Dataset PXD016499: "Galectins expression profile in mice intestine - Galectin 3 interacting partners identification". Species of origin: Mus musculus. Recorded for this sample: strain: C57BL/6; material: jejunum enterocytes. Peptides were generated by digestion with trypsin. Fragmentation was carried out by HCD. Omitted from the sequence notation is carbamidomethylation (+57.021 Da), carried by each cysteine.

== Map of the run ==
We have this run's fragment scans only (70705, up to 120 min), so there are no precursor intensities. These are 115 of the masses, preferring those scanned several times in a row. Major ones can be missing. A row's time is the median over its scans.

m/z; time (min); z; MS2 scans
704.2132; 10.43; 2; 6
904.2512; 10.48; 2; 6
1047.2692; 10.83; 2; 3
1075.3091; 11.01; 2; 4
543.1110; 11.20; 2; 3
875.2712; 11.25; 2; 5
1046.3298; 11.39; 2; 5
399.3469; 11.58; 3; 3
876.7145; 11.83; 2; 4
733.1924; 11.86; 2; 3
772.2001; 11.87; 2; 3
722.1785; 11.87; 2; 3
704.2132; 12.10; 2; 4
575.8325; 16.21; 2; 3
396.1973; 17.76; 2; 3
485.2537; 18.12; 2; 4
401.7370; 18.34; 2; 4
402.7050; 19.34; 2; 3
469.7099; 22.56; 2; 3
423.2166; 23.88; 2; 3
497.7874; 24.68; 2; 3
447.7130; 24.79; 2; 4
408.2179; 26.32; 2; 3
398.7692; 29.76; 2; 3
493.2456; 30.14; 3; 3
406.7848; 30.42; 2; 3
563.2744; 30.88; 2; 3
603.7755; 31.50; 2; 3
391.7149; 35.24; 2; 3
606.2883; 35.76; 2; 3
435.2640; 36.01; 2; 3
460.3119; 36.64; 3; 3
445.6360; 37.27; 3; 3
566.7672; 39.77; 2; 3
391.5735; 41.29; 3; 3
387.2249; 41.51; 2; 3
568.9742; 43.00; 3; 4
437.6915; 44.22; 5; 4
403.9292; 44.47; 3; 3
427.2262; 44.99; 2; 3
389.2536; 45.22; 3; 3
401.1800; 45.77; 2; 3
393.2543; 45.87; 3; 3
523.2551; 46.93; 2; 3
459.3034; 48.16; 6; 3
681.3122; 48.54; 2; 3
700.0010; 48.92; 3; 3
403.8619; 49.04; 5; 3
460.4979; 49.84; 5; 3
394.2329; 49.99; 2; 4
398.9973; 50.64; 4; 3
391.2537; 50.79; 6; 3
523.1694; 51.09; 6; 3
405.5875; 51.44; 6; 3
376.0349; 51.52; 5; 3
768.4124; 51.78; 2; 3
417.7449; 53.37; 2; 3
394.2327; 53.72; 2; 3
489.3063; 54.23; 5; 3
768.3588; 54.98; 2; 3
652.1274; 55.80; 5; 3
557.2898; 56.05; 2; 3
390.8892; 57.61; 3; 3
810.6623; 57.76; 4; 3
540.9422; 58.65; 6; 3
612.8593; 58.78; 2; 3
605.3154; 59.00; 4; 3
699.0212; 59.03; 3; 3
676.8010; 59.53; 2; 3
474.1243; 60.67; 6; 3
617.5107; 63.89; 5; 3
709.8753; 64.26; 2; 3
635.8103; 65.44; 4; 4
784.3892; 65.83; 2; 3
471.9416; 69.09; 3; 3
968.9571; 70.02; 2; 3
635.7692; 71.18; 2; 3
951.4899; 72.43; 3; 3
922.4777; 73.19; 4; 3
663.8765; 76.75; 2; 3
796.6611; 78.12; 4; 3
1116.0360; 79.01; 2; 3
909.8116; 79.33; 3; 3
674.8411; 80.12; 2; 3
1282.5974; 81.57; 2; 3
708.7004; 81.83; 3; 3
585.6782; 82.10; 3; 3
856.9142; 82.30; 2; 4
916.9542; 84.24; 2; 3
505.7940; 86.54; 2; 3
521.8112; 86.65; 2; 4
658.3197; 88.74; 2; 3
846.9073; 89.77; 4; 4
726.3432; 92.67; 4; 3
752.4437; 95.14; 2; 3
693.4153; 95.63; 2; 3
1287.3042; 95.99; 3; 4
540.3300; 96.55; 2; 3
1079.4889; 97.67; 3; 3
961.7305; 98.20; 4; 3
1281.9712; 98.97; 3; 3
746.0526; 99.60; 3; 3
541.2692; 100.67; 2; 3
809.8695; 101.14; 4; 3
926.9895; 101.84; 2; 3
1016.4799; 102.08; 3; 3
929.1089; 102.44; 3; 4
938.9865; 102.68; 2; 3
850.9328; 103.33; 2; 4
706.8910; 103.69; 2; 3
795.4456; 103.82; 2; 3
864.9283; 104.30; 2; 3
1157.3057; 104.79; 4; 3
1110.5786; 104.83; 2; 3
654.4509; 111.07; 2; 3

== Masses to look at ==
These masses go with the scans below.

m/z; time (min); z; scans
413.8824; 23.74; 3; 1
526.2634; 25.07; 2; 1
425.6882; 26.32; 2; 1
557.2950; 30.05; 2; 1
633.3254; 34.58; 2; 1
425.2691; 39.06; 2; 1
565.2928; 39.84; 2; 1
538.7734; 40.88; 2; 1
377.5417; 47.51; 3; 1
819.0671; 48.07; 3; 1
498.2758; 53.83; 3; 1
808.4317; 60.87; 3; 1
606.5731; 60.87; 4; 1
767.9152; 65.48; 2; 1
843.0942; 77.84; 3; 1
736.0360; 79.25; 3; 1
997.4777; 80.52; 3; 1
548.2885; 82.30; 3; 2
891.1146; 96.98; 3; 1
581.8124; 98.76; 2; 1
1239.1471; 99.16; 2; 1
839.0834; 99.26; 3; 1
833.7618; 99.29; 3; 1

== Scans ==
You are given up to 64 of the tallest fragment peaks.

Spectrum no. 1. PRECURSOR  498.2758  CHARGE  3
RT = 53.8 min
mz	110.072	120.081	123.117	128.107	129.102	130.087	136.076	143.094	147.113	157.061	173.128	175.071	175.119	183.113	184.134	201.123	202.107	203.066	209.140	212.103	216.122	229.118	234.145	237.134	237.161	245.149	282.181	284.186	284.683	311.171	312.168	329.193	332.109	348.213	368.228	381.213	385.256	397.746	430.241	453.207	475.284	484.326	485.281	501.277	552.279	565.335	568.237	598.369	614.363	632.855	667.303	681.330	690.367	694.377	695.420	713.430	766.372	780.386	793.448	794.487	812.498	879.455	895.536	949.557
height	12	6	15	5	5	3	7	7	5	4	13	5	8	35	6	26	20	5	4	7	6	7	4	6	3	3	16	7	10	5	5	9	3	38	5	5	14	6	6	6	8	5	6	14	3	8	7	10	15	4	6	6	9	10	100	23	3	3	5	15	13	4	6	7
What each peak is: 175.119 [y1], 329.193 [y3], 430.241 [y4], 501.277 [y5], 614.363 [y6], 713.430 [y7], 812.498 [y8], 949.557 [y9], 475.284 [y9++], 632.855 [y12++], 690.367 [y13++], 229.118 [b2], 780.386 [b7], 879.455 [b8], 312.168 [y3-NH3], 695.420 [y7-H2O], 348.213 [y7-H2O++], 794.487 [y8-H2O], 397.746 [y8-H2O++], 201.123 [a2], 209.140 [int(VH-CO)], 237.134 [int(VH)], 332.109 [int(DDT)], 453.207 [int(DTVH)], 110.072 [imm H]
ID: LDDTVHVVIATPGR (prob. 99%)
Further peaks fit a co-eluting peptide: SDVEAIFSK (2+), giving 147.113 [y1], 203.066 [b2], 234.145 [y2], 381.213 [y3], 565.335 [y5], 694.377 [y6], 793.448 [y7]

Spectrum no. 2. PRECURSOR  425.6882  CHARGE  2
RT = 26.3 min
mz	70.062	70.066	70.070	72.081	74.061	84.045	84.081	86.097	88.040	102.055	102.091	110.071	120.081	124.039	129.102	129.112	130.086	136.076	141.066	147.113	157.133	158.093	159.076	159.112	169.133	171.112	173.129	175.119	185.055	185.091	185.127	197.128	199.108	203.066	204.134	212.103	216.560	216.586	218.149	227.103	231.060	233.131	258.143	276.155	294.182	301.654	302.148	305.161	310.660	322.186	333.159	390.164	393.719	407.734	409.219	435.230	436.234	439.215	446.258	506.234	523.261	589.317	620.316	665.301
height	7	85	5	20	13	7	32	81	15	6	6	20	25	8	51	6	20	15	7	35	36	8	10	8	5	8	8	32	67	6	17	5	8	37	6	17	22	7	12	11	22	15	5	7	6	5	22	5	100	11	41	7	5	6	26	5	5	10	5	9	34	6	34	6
What each peak is: 175.119 [y1], 322.186 [y2], 409.219 [y3], 523.261 [y4], 620.316 [y5], 310.660 [y5++], 231.060 [b2], 158.093 [y1-NH3], 305.161 [y2-NH3], 506.234 [y4-NH3], 301.654 [y5-H2O++], 302.148 [y5-NH3++], 88.040 [a1], 203.066 [a2], 70.066 [imm P], 120.081 [imm F], 129.112 [imm R]
ID: DDPNSFR (prob. 99%)

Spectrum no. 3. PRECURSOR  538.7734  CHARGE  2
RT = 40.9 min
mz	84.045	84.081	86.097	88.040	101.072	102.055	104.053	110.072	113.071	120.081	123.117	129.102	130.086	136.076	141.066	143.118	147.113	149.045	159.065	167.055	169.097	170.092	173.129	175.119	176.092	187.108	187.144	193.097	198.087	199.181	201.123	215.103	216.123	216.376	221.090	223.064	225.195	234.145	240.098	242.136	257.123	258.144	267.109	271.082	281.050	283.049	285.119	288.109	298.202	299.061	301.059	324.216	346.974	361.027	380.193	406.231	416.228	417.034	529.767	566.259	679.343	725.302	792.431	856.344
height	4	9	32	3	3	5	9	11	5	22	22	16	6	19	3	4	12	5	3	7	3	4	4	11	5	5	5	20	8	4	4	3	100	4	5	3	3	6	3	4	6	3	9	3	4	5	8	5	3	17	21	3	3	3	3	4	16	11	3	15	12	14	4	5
What each peak is: 147.113 [y1], 234.145 [y2], 406.231 [y4], 566.259 [y5], 679.343 [y6], 792.431 [y7], 141.066 [b1], 198.087 [b2], 285.119 [b3], 129.102 [y1-H2O], 130.086 [y1-NH3], 267.109 [b3-H2O], 380.193 [b4-H2O], 113.071 [a1], 170.092 [a2], 257.123 [a3], 529.767 [p-H2O++], 258.144 [int(GSL)], 84.081 [imm K-NH3], 86.097 [imm L/I]
ID: [Delta:H(2)C(2)]-NGSLICTASK (prob. 85%)

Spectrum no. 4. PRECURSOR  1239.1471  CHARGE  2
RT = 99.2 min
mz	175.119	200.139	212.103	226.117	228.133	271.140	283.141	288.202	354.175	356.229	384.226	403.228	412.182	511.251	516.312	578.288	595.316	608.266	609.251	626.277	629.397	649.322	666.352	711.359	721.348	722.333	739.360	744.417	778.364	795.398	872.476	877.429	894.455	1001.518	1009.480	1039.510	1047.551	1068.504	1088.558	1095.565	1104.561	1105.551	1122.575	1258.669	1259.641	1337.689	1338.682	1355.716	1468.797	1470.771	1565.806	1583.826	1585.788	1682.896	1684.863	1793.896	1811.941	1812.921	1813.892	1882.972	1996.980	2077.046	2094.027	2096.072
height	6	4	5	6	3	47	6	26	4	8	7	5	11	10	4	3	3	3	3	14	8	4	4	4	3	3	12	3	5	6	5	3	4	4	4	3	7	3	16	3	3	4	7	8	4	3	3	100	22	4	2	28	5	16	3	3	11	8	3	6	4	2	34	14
What each peak is: 175.119 [y1], 288.202 [y2], 403.228 [y3], 516.312 [y4], 629.397 [y5], 744.417 [y6], 872.476 [y7], 1001.518 [y8], 1088.558 [y9], 1258.669 [y11], 1355.716 [y12], 1468.797 [y13], 1583.826 [y14], 1682.896 [y15], 1811.941 [y16], 1882.972 [y17], 1047.551 [y19++], 271.140 [b3], 384.226 [b4], 595.316 [b6], 666.352 [b7], 795.398 [b8], 894.455 [b9], 1009.480 [b10], 1122.575 [b11], 1337.689 [y12-H2O], 1338.682 [y12-NH3], 1565.806 [y14-H2O], 2077.046 [y19-NH3], 1095.565 [y20-NH3++], 578.288 [b6-NH3], 649.322 [b7-NH3], 778.364 [b8-NH3], 877.429 [b9-NH3], 1104.561 [b11-H2O], 1105.551 [b11-NH3], 1259.641 [b13-NH3], 356.229 [a4], 200.139 [int(NL-CO)], 212.103 [int(PN)], 228.133 [int(NL)], 283.141 [int(PNA)], 412.182 [int(PNAE)], 511.251 [int(PNAEV)], 626.277 [int(PNAEVD)]
ID: GVNLPNAEVDLPGLSEQDLLDLR (prob. 99%)

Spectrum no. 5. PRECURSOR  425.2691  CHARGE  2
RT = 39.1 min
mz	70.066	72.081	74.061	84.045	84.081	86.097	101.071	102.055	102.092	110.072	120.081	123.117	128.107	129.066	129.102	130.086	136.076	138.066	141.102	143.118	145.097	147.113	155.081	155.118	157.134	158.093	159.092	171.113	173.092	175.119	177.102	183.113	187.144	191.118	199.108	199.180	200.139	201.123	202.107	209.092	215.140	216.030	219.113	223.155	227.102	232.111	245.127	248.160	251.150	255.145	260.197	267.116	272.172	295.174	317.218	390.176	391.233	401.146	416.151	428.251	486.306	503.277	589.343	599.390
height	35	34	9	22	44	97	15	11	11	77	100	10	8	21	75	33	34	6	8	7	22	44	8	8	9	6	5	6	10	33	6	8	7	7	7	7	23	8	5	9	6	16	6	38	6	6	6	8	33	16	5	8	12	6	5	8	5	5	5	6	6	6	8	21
What each peak is: 175.119 [y1], 272.172 [y2], 486.306 [y4], 599.390 [y5], 251.150 [b2], 158.093 [y1-NH3], 255.145 [y2-NH3], 223.155 [a2], 70.066 [imm P], 74.061 [imm T], 86.097 [imm L/I], 110.072 [imm H]
ID: HLLTLPR (prob. 90%)

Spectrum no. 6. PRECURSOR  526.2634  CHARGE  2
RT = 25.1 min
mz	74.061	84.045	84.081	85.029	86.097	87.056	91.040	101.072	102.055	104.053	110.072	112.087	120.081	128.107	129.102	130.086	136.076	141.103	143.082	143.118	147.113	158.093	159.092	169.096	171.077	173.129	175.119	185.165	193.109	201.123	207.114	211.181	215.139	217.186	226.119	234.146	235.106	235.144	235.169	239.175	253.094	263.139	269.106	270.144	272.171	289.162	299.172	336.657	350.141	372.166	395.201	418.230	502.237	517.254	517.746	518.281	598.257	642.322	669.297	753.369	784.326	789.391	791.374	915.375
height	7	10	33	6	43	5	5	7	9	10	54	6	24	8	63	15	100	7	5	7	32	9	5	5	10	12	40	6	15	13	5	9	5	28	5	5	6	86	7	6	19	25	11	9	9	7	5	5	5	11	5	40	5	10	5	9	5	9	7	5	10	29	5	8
What each peak is: 147.113 [y1], 234.146 [y2], 418.230 [y4], 642.322 [y6], 789.391 [y7], 395.201 [y7++], 263.139 [b2], 129.102 [y1-H2O], 130.086 [y1-NH3], 235.144 [a2], 517.254 [p-H2O++], 517.746 [p-NH3++], 207.114 [int(FS-CO)], 235.106 [int(FS)], 372.166 [int(FSH)], 84.081 [imm K-NH3], 110.072 [imm H], 120.081 [imm F], 136.076 [imm Y]
ID: YVFSHPSSK (prob. 98%)

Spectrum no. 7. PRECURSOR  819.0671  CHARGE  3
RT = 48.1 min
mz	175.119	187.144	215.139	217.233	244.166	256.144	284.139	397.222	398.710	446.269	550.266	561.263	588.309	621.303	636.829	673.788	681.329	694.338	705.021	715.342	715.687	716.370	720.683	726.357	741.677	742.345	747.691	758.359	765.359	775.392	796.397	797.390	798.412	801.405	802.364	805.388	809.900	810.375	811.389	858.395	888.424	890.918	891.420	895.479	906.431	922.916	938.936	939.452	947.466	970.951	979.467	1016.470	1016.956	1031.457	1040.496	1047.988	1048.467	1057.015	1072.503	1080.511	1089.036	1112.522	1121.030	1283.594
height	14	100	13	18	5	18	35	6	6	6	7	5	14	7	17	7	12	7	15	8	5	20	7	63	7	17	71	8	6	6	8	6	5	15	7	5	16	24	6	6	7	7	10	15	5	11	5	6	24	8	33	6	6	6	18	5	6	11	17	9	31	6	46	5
What each peak is: 550.266 [y4], 621.303 [y5], 758.359 [y6], 673.788 [y11++], 858.395 [y14++], 922.916 [y15++], 979.467 [y16++], 1072.503 [y17++], 715.342 [y17+++], 1121.030 [y18++], 747.691 [y18+++], 215.139 [b2], 890.918 [y15-CH4SO++], 947.466 [y16-CH4SO++], 970.951 [y16-NH3++], 1089.036 [y18-CH4SO++], 1112.522 [y18-NH3++], 716.370 [b12-H2O++], 187.144 [a2], 397.222 [int(IPW)], 891.420 [y15-CH4SO++ 13C]
ID: TIPWLENRVPENTM[Oxidation]HAM[Oxidation]QQK (prob. 90%)

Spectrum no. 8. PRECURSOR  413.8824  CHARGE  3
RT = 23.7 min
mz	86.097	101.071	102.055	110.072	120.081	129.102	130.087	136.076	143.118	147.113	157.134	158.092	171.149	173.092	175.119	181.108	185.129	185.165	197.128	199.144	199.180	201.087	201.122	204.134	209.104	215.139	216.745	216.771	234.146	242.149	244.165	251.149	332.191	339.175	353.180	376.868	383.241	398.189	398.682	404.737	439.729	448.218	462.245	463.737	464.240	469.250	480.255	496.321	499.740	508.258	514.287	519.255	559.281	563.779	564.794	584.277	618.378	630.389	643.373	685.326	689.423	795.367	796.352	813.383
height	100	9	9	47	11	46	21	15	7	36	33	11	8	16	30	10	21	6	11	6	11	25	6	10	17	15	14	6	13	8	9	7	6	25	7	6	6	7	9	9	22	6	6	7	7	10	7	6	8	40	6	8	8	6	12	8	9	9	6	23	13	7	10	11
What each peak is: 147.113 [y1], 204.134 [y2], 332.191 [y3], 469.250 [y4], 584.277 [y5], 685.326 [y6], 813.383 [y7], 463.737 [y8++], 563.779 [y10++], 185.129 [b2], 129.102 [y1-H2O], 130.087 [y1-NH3], 795.367 [y7-H2O], 796.352 [y7-NH3], 398.189 [y7-H2O++], 398.682 [y7-NH3++], 519.255 [y9-H2O++], 157.134 [a2], 173.092 [int(AE-CO)], 201.087 [int(AE)], 242.149 [int(LQ)], 86.097 [imm L/I], 101.071 [imm Q], 102.055 [imm E], 110.072 [imm H], 464.240 [y8++ 13C]
ID: LAELQTDHQGK (prob. 99%)

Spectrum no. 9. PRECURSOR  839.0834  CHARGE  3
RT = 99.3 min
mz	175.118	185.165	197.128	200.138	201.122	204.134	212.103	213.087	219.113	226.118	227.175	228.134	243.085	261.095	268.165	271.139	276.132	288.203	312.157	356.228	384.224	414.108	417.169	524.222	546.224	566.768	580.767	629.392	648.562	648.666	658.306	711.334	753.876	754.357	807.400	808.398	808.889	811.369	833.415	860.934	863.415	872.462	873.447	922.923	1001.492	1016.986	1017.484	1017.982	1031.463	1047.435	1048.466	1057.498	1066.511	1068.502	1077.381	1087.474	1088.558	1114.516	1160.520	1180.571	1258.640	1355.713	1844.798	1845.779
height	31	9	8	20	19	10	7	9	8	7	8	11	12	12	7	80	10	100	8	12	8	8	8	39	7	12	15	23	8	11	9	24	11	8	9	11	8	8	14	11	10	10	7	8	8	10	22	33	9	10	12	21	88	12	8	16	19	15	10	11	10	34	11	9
Relative to scan 4, this peptide measures about 37.95 Da heavier. Shared peaks include that scan's b3, b4, y1, y2, y5, y9 and y12. Moved by the same mass, divided by the ion's charge: scan 4's b10 to 1047.435, b11 to 1160.520, y19++ to 1066.511.
What each peak is: 175.118 [y1], 288.203 [y2], 629.392 [y5], 1088.558 [y9], 1355.713 [y12], 860.934 [y15++], 1017.982 [y18++], 1066.511 [y19++], 271.139 [b3], 384.224 [b4], 1047.435 [b10], 1160.520 [b11], 1057.498 [y19-H2O++], 356.228 [a4], 833.415 [p-NH3+++], 200.138 [int(NL-CO)], 201.122 [int(LS)], 212.103 [int(PN)], 227.175 [int(LL)], 228.134 [int(NL)], 268.165 [int(LPG)]
ID: GVNLPNAEVDLPGLSEQDLLDLR and a calcium ion in place of two protons (+37.947 Da), position not fixed by the fragments (prob. 90%)

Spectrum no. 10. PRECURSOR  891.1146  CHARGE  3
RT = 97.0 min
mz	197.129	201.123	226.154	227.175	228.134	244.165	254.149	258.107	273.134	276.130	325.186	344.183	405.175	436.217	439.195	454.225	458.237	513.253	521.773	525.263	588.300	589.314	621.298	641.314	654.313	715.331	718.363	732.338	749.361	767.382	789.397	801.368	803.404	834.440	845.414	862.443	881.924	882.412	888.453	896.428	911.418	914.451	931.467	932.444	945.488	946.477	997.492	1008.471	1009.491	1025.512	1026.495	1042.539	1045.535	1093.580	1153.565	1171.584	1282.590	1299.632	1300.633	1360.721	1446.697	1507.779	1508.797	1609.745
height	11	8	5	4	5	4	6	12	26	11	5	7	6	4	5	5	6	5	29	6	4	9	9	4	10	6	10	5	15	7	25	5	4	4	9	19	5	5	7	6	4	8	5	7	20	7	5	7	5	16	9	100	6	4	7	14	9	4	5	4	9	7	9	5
What each peak is: 589.314 [y5], 718.363 [y6], 789.397 [y7], 888.453 [y8], 945.488 [y9], 1042.539 [y10], 521.773 [y10++], 1171.584 [y11], 1299.632 [y12], 1446.697 [y13], 1609.745 [y14], 201.123 [b2], 436.217 [y8-NH3++], 1025.512 [y10-NH3], 513.253 [y10-NH3++], 1153.565 [y11-H2O], 641.314 [y12-H2O++], 803.404 [b7-H2O], 931.467 [b8-H2O], 932.444 [b8-NH3], 1045.535 [b9-NH3], 197.129 [int(PV)], 228.134 [int(GVA)], 254.149 [int(PGV)], 258.107 [int(QE)], 325.186 [int(PGVA)], 405.175 [int(FQE)], 439.195 [int(YFQ)], 454.225 [int(PGVAE)], 458.237 [int(PVFN)], 525.263 [int(PGVAEA)], 621.298 [int(PVFNY)], 749.361 [int(PVFNYQ)], 1300.633 [y12 13C]
ID: SIPVFNYQLYFQEPGVAEAELEK (prob. 99%)

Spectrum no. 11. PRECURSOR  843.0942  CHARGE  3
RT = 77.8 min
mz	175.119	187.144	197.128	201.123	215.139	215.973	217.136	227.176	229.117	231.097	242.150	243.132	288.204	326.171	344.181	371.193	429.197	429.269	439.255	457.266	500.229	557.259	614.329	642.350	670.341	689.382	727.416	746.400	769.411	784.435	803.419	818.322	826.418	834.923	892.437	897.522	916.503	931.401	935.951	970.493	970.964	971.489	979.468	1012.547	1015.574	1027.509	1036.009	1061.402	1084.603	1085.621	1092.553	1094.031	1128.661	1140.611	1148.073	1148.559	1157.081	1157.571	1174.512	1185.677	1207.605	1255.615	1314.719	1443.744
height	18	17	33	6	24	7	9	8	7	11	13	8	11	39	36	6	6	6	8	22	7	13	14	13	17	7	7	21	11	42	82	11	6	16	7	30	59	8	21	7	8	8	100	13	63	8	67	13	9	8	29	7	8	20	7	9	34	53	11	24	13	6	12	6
What each peak is: 175.119 [y1], 288.204 [y2], 614.329 [y4], 727.416 [y5], 784.435 [y6], 897.522 [y7], 1012.547 [y8], 1140.611 [y9], 834.923 [y13++], 892.437 [y14++], 935.951 [y15++], 979.468 [y16++], 1036.009 [y17++], 1092.553 [y18++], 1157.081 [y19++], 1207.605 [y20++], 215.139 [b2], 344.181 [b3], 457.266 [b4], 826.418 [y13-NH3++], 970.964 [y16-NH3++], 1148.073 [y19-H2O++], 1148.559 [y19-NH3++], 197.128 [b2-H2O], 326.171 [b3-H2O], 439.255 [b4-H2O], 187.144 [a2], 429.269 [a4], 201.123 [int(LS)], 227.176 [int(LL)], 229.117 [int(DL)], 231.097 [int(TE)], 243.132 [int(EL)]
ID: LTELLSSDRQEDQDLGLYYLR (prob. 99%)

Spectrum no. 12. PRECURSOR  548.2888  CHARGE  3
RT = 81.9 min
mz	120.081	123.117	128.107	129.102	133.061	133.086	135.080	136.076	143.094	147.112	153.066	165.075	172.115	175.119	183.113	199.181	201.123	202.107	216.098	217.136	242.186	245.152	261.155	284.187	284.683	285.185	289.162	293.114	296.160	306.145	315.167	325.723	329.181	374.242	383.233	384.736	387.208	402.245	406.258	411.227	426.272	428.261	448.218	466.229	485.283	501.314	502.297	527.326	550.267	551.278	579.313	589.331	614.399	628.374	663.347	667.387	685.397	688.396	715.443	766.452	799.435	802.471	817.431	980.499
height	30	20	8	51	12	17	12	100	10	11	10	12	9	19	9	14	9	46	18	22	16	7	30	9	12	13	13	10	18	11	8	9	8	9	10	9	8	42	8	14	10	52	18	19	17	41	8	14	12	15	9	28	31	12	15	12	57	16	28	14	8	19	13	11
What each peak is: 133.061 [y1], 261.155 [y2], 374.242 [y3], 502.297 [y4], 589.331 [y5], 688.396 [y6], 817.431 [y7], 980.499 [y8], 387.208 [b4], 550.267 [b5], 663.347 [b6], 799.435 [y7-H2O], 217.136 [a2], 306.145 [int(AAY)], 315.167 [int(VSQ)], 329.181 [int(SQL)], 136.076 [imm Y]
ID: MLAAYLYEVSQLKN (prob. 99%)

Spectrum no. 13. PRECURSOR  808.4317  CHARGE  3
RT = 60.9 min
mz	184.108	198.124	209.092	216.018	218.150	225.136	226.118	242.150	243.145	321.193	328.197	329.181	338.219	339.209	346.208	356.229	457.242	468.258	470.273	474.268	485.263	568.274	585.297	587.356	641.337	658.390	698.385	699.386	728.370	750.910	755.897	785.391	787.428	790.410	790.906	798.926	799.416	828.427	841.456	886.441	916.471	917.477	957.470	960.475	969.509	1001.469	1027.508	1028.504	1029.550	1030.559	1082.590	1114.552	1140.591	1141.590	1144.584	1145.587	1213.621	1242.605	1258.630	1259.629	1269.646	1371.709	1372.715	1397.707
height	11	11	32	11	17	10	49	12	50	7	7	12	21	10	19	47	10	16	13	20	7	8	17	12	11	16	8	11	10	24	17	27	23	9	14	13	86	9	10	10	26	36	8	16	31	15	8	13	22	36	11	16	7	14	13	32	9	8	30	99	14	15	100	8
What each peak is: 468.258 [y4], 785.391 [y7], 886.441 [y8], 1001.469 [y9], 1114.552 [y10], 1213.621 [y11], 641.337 [b6], 728.370 [b7], 841.456 [b8], 969.509 [b9], 485.263 [b9++], 1082.590 [b10], 226.118 [y4-NH3++]
ID: RGGQEISLQIQVLDTPGYPHSK (prob. 90%)
Further peaks fit a co-eluting peptide: NKLNDLEEALQQAK (2+), giving 218.150 [y2], 243.145 [b2], 346.208 [y3], 356.229 [b3], 470.273 [b4], 474.268 [y4], 585.297 [b5], 658.390 [y6], 698.385 [b6], 787.428 [y7], 916.471 [y8], 1027.508 [b9], 1140.591 [b10], 1144.584 [y10], 1258.630 [y11], 1371.709 [y12]

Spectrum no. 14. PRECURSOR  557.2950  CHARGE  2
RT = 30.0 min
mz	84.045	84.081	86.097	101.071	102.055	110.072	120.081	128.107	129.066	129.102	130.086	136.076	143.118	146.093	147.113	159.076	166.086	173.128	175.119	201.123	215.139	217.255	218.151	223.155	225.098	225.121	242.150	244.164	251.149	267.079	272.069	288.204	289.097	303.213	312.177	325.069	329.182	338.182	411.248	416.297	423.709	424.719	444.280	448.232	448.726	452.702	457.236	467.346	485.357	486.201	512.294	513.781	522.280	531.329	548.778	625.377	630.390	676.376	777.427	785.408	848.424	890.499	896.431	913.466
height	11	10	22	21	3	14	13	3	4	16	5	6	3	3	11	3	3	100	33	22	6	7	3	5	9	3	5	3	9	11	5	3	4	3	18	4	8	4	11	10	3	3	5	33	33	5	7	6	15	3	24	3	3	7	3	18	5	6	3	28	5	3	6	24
What each peak is: 175.119 [y1], 312.177 [y2], 411.248 [y3], 512.294 [y4], 625.377 [y5], 785.408 [y6], 913.466 [y7], 457.236 [y7++], 513.781 [y8++], 201.123 [b2], 329.182 [b3], 896.431 [y7-NH3], 448.232 [y7-H2O++], 448.726 [y7-NH3++], 173.128 [a2], 548.778 [p-NH3++], 215.139 [int(LT)], 242.150 [int(IQ)], 289.097 [int(QC)], 338.182 [int(TVH)], 84.045 [imm Q-NH3], 86.097 [imm L/I], 101.071 [imm Q], 110.072 [imm H]
ID: SIQCLTVHR (prob. 99%)

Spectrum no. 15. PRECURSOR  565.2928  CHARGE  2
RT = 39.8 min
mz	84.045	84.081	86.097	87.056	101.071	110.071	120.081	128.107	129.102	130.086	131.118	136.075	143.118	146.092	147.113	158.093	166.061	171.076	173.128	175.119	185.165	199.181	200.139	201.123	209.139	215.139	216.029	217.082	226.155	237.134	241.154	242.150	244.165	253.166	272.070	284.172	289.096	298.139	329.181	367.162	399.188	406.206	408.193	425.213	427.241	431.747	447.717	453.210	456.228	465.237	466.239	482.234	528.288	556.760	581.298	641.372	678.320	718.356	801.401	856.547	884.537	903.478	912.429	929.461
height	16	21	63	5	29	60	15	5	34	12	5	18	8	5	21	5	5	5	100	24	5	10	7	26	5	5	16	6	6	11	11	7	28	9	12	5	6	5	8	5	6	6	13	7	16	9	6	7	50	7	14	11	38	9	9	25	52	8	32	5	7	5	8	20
Relative to scan 14, this peptide measures about 16.00 Da heavier. The peaks in common include that scan's b2, b3 and y1. Moved by the same mass: that scan's y3 to 427.241, y4 to 528.288, y5 to 641.372, y6 to 801.401, y7 to 929.461.
What each peak is: 175.119 [y1], 427.241 [y3], 528.288 [y4], 641.372 [y5], 801.401 [y6], 929.461 [y7], 465.237 [y7++], 201.123 [b2], 329.181 [b3], 158.093 [y1-NH3], 912.429 [y7-NH3], 456.228 [y7-H2O++], 173.128 [a2], 215.139 [int(LT)], 242.150 [int(IQ)], 289.096 [int(QC)], 84.045 [imm Q-NH3], 86.097 [imm L/I], 101.071 [imm Q], 110.071 [imm H]
ID: SIQCLTVH[Oxidation]R (prob. 75%)

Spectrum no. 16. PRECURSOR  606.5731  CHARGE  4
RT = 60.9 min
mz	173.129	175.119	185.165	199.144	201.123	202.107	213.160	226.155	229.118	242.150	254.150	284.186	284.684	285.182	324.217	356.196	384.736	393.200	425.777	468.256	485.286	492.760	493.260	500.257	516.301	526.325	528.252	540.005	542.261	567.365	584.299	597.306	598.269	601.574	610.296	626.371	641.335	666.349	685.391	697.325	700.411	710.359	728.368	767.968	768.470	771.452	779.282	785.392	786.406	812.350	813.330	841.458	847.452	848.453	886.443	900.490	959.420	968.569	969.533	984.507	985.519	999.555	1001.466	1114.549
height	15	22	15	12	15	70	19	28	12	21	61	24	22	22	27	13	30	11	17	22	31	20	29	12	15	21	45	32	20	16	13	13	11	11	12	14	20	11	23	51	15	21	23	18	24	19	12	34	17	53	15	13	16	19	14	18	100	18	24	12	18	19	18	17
Same neutral mass as scan 13, at another charge and at about the same time. Recurring here: scan 13's b6, b7, b8, y4, y7, y8, y9 and y10.
What each peak is: 468.256 [y4], 785.392 [y7], 393.200 [y7++], 886.443 [y8], 1001.466 [y9], 1114.549 [y10], 848.453 [y15++], 528.252 [b5], 641.335 [b6], 728.368 [b7], 841.458 [b8], 710.359 [b7-H2O], 500.257 [a5]
ID: RGGQEISLQIQVLDTPGYPHSK (prob. 90%)

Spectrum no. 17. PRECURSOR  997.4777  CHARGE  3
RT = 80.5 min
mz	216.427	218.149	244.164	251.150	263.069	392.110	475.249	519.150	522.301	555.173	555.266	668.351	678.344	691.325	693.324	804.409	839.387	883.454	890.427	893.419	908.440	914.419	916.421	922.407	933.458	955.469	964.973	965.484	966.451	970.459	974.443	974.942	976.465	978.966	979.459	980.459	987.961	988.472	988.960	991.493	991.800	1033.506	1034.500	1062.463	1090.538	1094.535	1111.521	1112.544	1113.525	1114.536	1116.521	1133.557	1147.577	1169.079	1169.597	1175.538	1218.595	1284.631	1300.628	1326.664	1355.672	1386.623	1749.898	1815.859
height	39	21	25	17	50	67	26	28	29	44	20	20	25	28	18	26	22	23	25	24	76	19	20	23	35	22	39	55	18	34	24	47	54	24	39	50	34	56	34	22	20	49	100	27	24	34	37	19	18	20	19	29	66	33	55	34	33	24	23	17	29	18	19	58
What each peak is: 218.149 [y2], 475.249 [y4], 691.325 [y6], 804.409 [y7], 933.458 [y8], 1034.500 [y9], 1147.577 [y10], 1284.631 [y11], 1355.672 [y12], 678.344 [y12++], 1815.859 [y16], 908.440 [y16++], 964.973 [y17++], 1033.506 [y18++], 1133.557 [y20++], 1169.079 [y21++], 1218.595 [y22++], 263.069 [b2], 392.110 [b3], 555.173 [b4], 1062.463 [b9], 1175.538 [b10], 922.407 [b16++], 978.966 [b17++], 916.421 [y8-NH3], 991.800 [p-NH3+++], 251.150 [int(LH)], 965.484 [y17++ 13C], 979.459 [b17++ 13C]
ID: M[Oxidation]DEYVASLHLPTFDAHLTELTDEQAK (prob. 99%)

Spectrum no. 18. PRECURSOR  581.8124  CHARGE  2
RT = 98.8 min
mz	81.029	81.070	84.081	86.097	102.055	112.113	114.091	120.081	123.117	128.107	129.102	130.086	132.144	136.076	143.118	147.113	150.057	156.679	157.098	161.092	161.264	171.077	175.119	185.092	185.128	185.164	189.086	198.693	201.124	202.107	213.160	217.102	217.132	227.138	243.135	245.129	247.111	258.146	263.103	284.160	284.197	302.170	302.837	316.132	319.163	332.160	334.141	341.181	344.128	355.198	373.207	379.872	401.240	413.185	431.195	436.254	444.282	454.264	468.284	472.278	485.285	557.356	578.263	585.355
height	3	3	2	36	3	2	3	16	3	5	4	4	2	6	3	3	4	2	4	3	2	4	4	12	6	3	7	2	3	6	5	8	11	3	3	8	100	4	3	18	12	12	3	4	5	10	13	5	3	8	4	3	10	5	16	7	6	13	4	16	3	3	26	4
What each peak is: 150.057 [y1], 247.111 [y2], 334.141 [y3], 431.195 [y4], 578.263 [y5], 189.086 [b2], 302.170 [b3], 401.240 [b4], 472.278 [b5], 585.355 [b6], 316.132 [y3-H2O], 413.185 [y4-H2O], 171.077 [b2-H2O], 284.160 [b3-H2O], 454.264 [b5-H2O], 161.092 [a2], 444.282 [a5], 157.098 [int(PS-CO)], 185.092 [int(PS)], 185.128 [int(AI)], 185.164 [int(IV-CO)], 213.160 [int(IV)], 217.132 [int(FP-CO)], 245.129 [int(FP)], 284.197 [int(IVA)], 332.160 [int(FPS)], 86.097 [imm L/I], 120.081 [imm F]
ID: STIVAIFPSPM (prob. 99%)

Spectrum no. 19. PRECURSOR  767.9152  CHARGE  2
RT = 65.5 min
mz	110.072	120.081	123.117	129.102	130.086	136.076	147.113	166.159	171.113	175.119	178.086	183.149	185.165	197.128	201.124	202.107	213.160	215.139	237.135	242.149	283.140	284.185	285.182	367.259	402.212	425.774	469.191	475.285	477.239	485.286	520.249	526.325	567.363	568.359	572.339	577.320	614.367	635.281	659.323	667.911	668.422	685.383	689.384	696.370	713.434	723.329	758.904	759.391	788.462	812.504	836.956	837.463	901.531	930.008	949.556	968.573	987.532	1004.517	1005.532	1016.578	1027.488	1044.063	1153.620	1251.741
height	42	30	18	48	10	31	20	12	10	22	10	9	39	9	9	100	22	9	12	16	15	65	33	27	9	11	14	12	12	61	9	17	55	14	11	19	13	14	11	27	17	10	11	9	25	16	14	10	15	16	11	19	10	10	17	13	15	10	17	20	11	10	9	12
What each peak is: 175.119 [y1], 614.367 [y6], 713.434 [y7], 812.504 [y8], 949.556 [y9], 475.285 [y9++], 723.329 [b6], 469.191 [b4-H2O], 758.904 [p-H2O++], 759.391 [p-NH3++], 110.072 [imm H]
ID: [Acetyl]-LDDTVHVVIATPGR (prob. 40%)

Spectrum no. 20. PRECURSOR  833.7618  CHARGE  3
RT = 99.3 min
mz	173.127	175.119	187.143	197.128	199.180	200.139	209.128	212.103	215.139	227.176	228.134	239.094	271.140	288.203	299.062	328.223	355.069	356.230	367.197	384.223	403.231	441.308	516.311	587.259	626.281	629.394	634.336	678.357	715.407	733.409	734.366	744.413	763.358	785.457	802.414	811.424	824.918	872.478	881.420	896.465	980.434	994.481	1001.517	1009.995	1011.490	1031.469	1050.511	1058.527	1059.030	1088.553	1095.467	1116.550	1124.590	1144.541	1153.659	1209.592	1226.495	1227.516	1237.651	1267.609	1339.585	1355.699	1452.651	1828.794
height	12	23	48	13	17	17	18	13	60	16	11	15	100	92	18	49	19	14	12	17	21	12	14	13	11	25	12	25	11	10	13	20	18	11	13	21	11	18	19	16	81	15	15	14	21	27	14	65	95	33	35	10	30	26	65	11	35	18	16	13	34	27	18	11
Against scan 4, the neutral mass is about 21.98 Da heavier. Recurring here: that scan's y3, y4, y5, y6, y7, y8, y9 and y12. Shifted by that mass, divided by the ion's charge: scan 4's b10 to 1031.469, b11 to 1144.541, y19++ to 1058.527.
What each peak is: 175.119 [y1], 288.203 [y2], 403.231 [y3], 516.311 [y4], 629.394 [y5], 744.413 [y6], 872.478 [y7], 1001.517 [y8], 1088.553 [y9], 1355.699 [y12], 678.357 [y12++], 1009.995 [y18++], 1058.527 [y19++], 271.140 [b3], 384.223 [b4], 1031.469 [b10], 1144.541 [b11], 367.197 [b4-NH3], 356.230 [a4], 1059.030 [y19++ 13C]
ID: GVNLPNAEVDLPGLSEQDLLDLR with a sodium ion in place of a proton (+21.982 Da); the site is not settled (prob. 90%)

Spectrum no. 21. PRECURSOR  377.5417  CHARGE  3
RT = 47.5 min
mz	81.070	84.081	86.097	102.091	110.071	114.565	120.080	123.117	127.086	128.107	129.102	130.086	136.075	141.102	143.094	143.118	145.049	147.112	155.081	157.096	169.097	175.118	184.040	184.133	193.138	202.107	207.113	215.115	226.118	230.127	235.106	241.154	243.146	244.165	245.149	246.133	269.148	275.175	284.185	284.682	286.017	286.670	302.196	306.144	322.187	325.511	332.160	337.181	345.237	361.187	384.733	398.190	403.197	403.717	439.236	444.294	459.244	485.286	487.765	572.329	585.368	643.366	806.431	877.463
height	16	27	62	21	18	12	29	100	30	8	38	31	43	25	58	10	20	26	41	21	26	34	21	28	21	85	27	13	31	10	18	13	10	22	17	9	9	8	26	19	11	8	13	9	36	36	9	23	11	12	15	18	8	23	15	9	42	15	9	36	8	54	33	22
What each peak is: 175.118 [y1], 322.187 [y2], 459.244 [y3], 230.127 [y3++], 572.329 [y4], 286.670 [y4++], 643.366 [y5], 806.431 [y6], 403.717 [y6++], 877.463 [y7], 439.236 [y7++], 487.765 [y8++], 325.511 [y8+++], 157.096 [b2], 129.102 [a2], 226.118 [int(GPA)], 306.144 [int(AYA)], 332.160 [int(PAY)], 403.197 [int(PAYA)], 86.097 [imm L/I], 110.071 [imm H], 120.080 [imm F], 136.075 [imm Y]
ID: VGPAYALHFR (prob. 99%)

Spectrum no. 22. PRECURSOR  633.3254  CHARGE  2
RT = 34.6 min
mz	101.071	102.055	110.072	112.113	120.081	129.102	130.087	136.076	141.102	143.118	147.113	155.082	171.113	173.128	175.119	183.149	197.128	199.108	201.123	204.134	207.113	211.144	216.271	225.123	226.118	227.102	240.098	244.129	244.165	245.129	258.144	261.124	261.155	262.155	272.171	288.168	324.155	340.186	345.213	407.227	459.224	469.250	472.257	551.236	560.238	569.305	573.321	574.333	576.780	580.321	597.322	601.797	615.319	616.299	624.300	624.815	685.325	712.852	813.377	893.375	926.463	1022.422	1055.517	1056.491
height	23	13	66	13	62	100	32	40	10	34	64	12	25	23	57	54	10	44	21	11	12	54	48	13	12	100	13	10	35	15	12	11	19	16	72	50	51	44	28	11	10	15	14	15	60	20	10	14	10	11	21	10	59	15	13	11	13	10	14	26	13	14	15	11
Relative to scan 8, this peptide measures about 26.01 Da heavier. The peaks in common include scan 8's y1, y2, y4, y6 and y7. Moved by the same mass: that scan's b2 to 211.144.
What each peak is: 147.113 [y1], 204.134 [y2], 469.250 [y4], 685.325 [y6], 813.377 [y7], 926.463 [y8], 1055.517 [y9], 211.144 [b2], 340.186 [b3], 129.102 [y1-H2O], 130.087 [y1-NH3], 459.224 [b8-NH3++], 112.113 [a1], 183.149 [a2], 624.815 [p-NH3++], 101.071 [imm Q], 102.055 [imm E], 110.072 [imm H]
ID: [Delta:H(2)C(2)]-LAELQTDHQGK (prob. 55%)

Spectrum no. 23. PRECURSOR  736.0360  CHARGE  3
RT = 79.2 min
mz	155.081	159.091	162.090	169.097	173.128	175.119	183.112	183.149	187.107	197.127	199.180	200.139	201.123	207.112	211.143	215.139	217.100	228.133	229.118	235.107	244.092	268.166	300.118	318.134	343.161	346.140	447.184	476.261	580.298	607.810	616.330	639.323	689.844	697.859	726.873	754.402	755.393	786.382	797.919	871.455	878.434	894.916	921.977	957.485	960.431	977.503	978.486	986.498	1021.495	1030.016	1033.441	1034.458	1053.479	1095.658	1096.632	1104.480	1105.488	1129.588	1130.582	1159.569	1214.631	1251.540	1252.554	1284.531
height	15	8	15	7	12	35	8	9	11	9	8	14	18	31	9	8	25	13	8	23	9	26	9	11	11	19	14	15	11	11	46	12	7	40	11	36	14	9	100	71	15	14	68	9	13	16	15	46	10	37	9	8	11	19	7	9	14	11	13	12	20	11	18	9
What each peak is: 175.119 [y1], 616.330 [y9++], 697.859 [y10++], 754.402 [y11++], 797.919 [y12++], 871.455 [y13++], 921.977 [y14++], 986.498 [y15++], 1030.016 [y16++], 235.107 [b2], 1214.631 [y9-NH3], 607.810 [y9-NH3++], 1021.495 [y16-NH3++], 217.100 [b2-H2O], 346.140 [b3-H2O], 447.184 [b4-H2O], 207.112 [a2], 173.128 [int(SL-CO)], 183.112 [int(SL-H2O)], 201.123 [int(SL)]
ID: FSETFSLYPQFMFHLRR (prob. 99%)

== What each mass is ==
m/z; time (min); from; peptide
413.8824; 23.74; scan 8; LAELQTDHQGK
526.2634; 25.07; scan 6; YVFSHPSSK
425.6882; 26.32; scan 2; DDPNSFR
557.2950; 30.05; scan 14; SIQCLTVHR
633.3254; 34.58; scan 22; [Delta:H(2)C(2)]-LAELQTDHQGK (uncertain)
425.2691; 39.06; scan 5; HLLTLPR
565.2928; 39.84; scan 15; SIQCLTVH[Oxidation]R (uncertain)
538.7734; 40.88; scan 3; [Delta:H(2)C(2)]-NGSLICTASK
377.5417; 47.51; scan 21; VGPAYALHFR
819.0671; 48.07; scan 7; TIPWLENRVPENTM[Oxidation]HAM[Oxidation]QQK
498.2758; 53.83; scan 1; LDDTVHVVIATPGR
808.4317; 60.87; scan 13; RGGQEISLQIQVLDTPGYPHSK
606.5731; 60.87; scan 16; RGGQEISLQIQVLDTPGYPHSK
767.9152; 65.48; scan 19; [Acetyl]-LDDTVHVVIATPGR (only a guess)
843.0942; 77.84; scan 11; LTELLSSDRQEDQDLGLYYLR
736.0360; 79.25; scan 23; FSETFSLYPQFMFHLRR
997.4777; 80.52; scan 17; M[Oxidation]DEYVASLHLPTFDAHLTELTDEQAK
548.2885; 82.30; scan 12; MLAAYLYEVSQLKN
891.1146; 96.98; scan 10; SIPVFNYQLYFQEPGVAEAELEK
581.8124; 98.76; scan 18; STIVAIFPSPM
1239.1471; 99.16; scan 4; GVNLPNAEVDLPGLSEQDLLDLR
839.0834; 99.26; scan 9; GVNLPNAEVDLPGLSEQDLLDLR plus a calcium ion in place of two protons (+37.947 Da), site not determined
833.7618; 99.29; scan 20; GVNLPNAEVDLPGLSEQDLLDLR plus a sodium ion in place of a proton (+21.982 Da), site not determined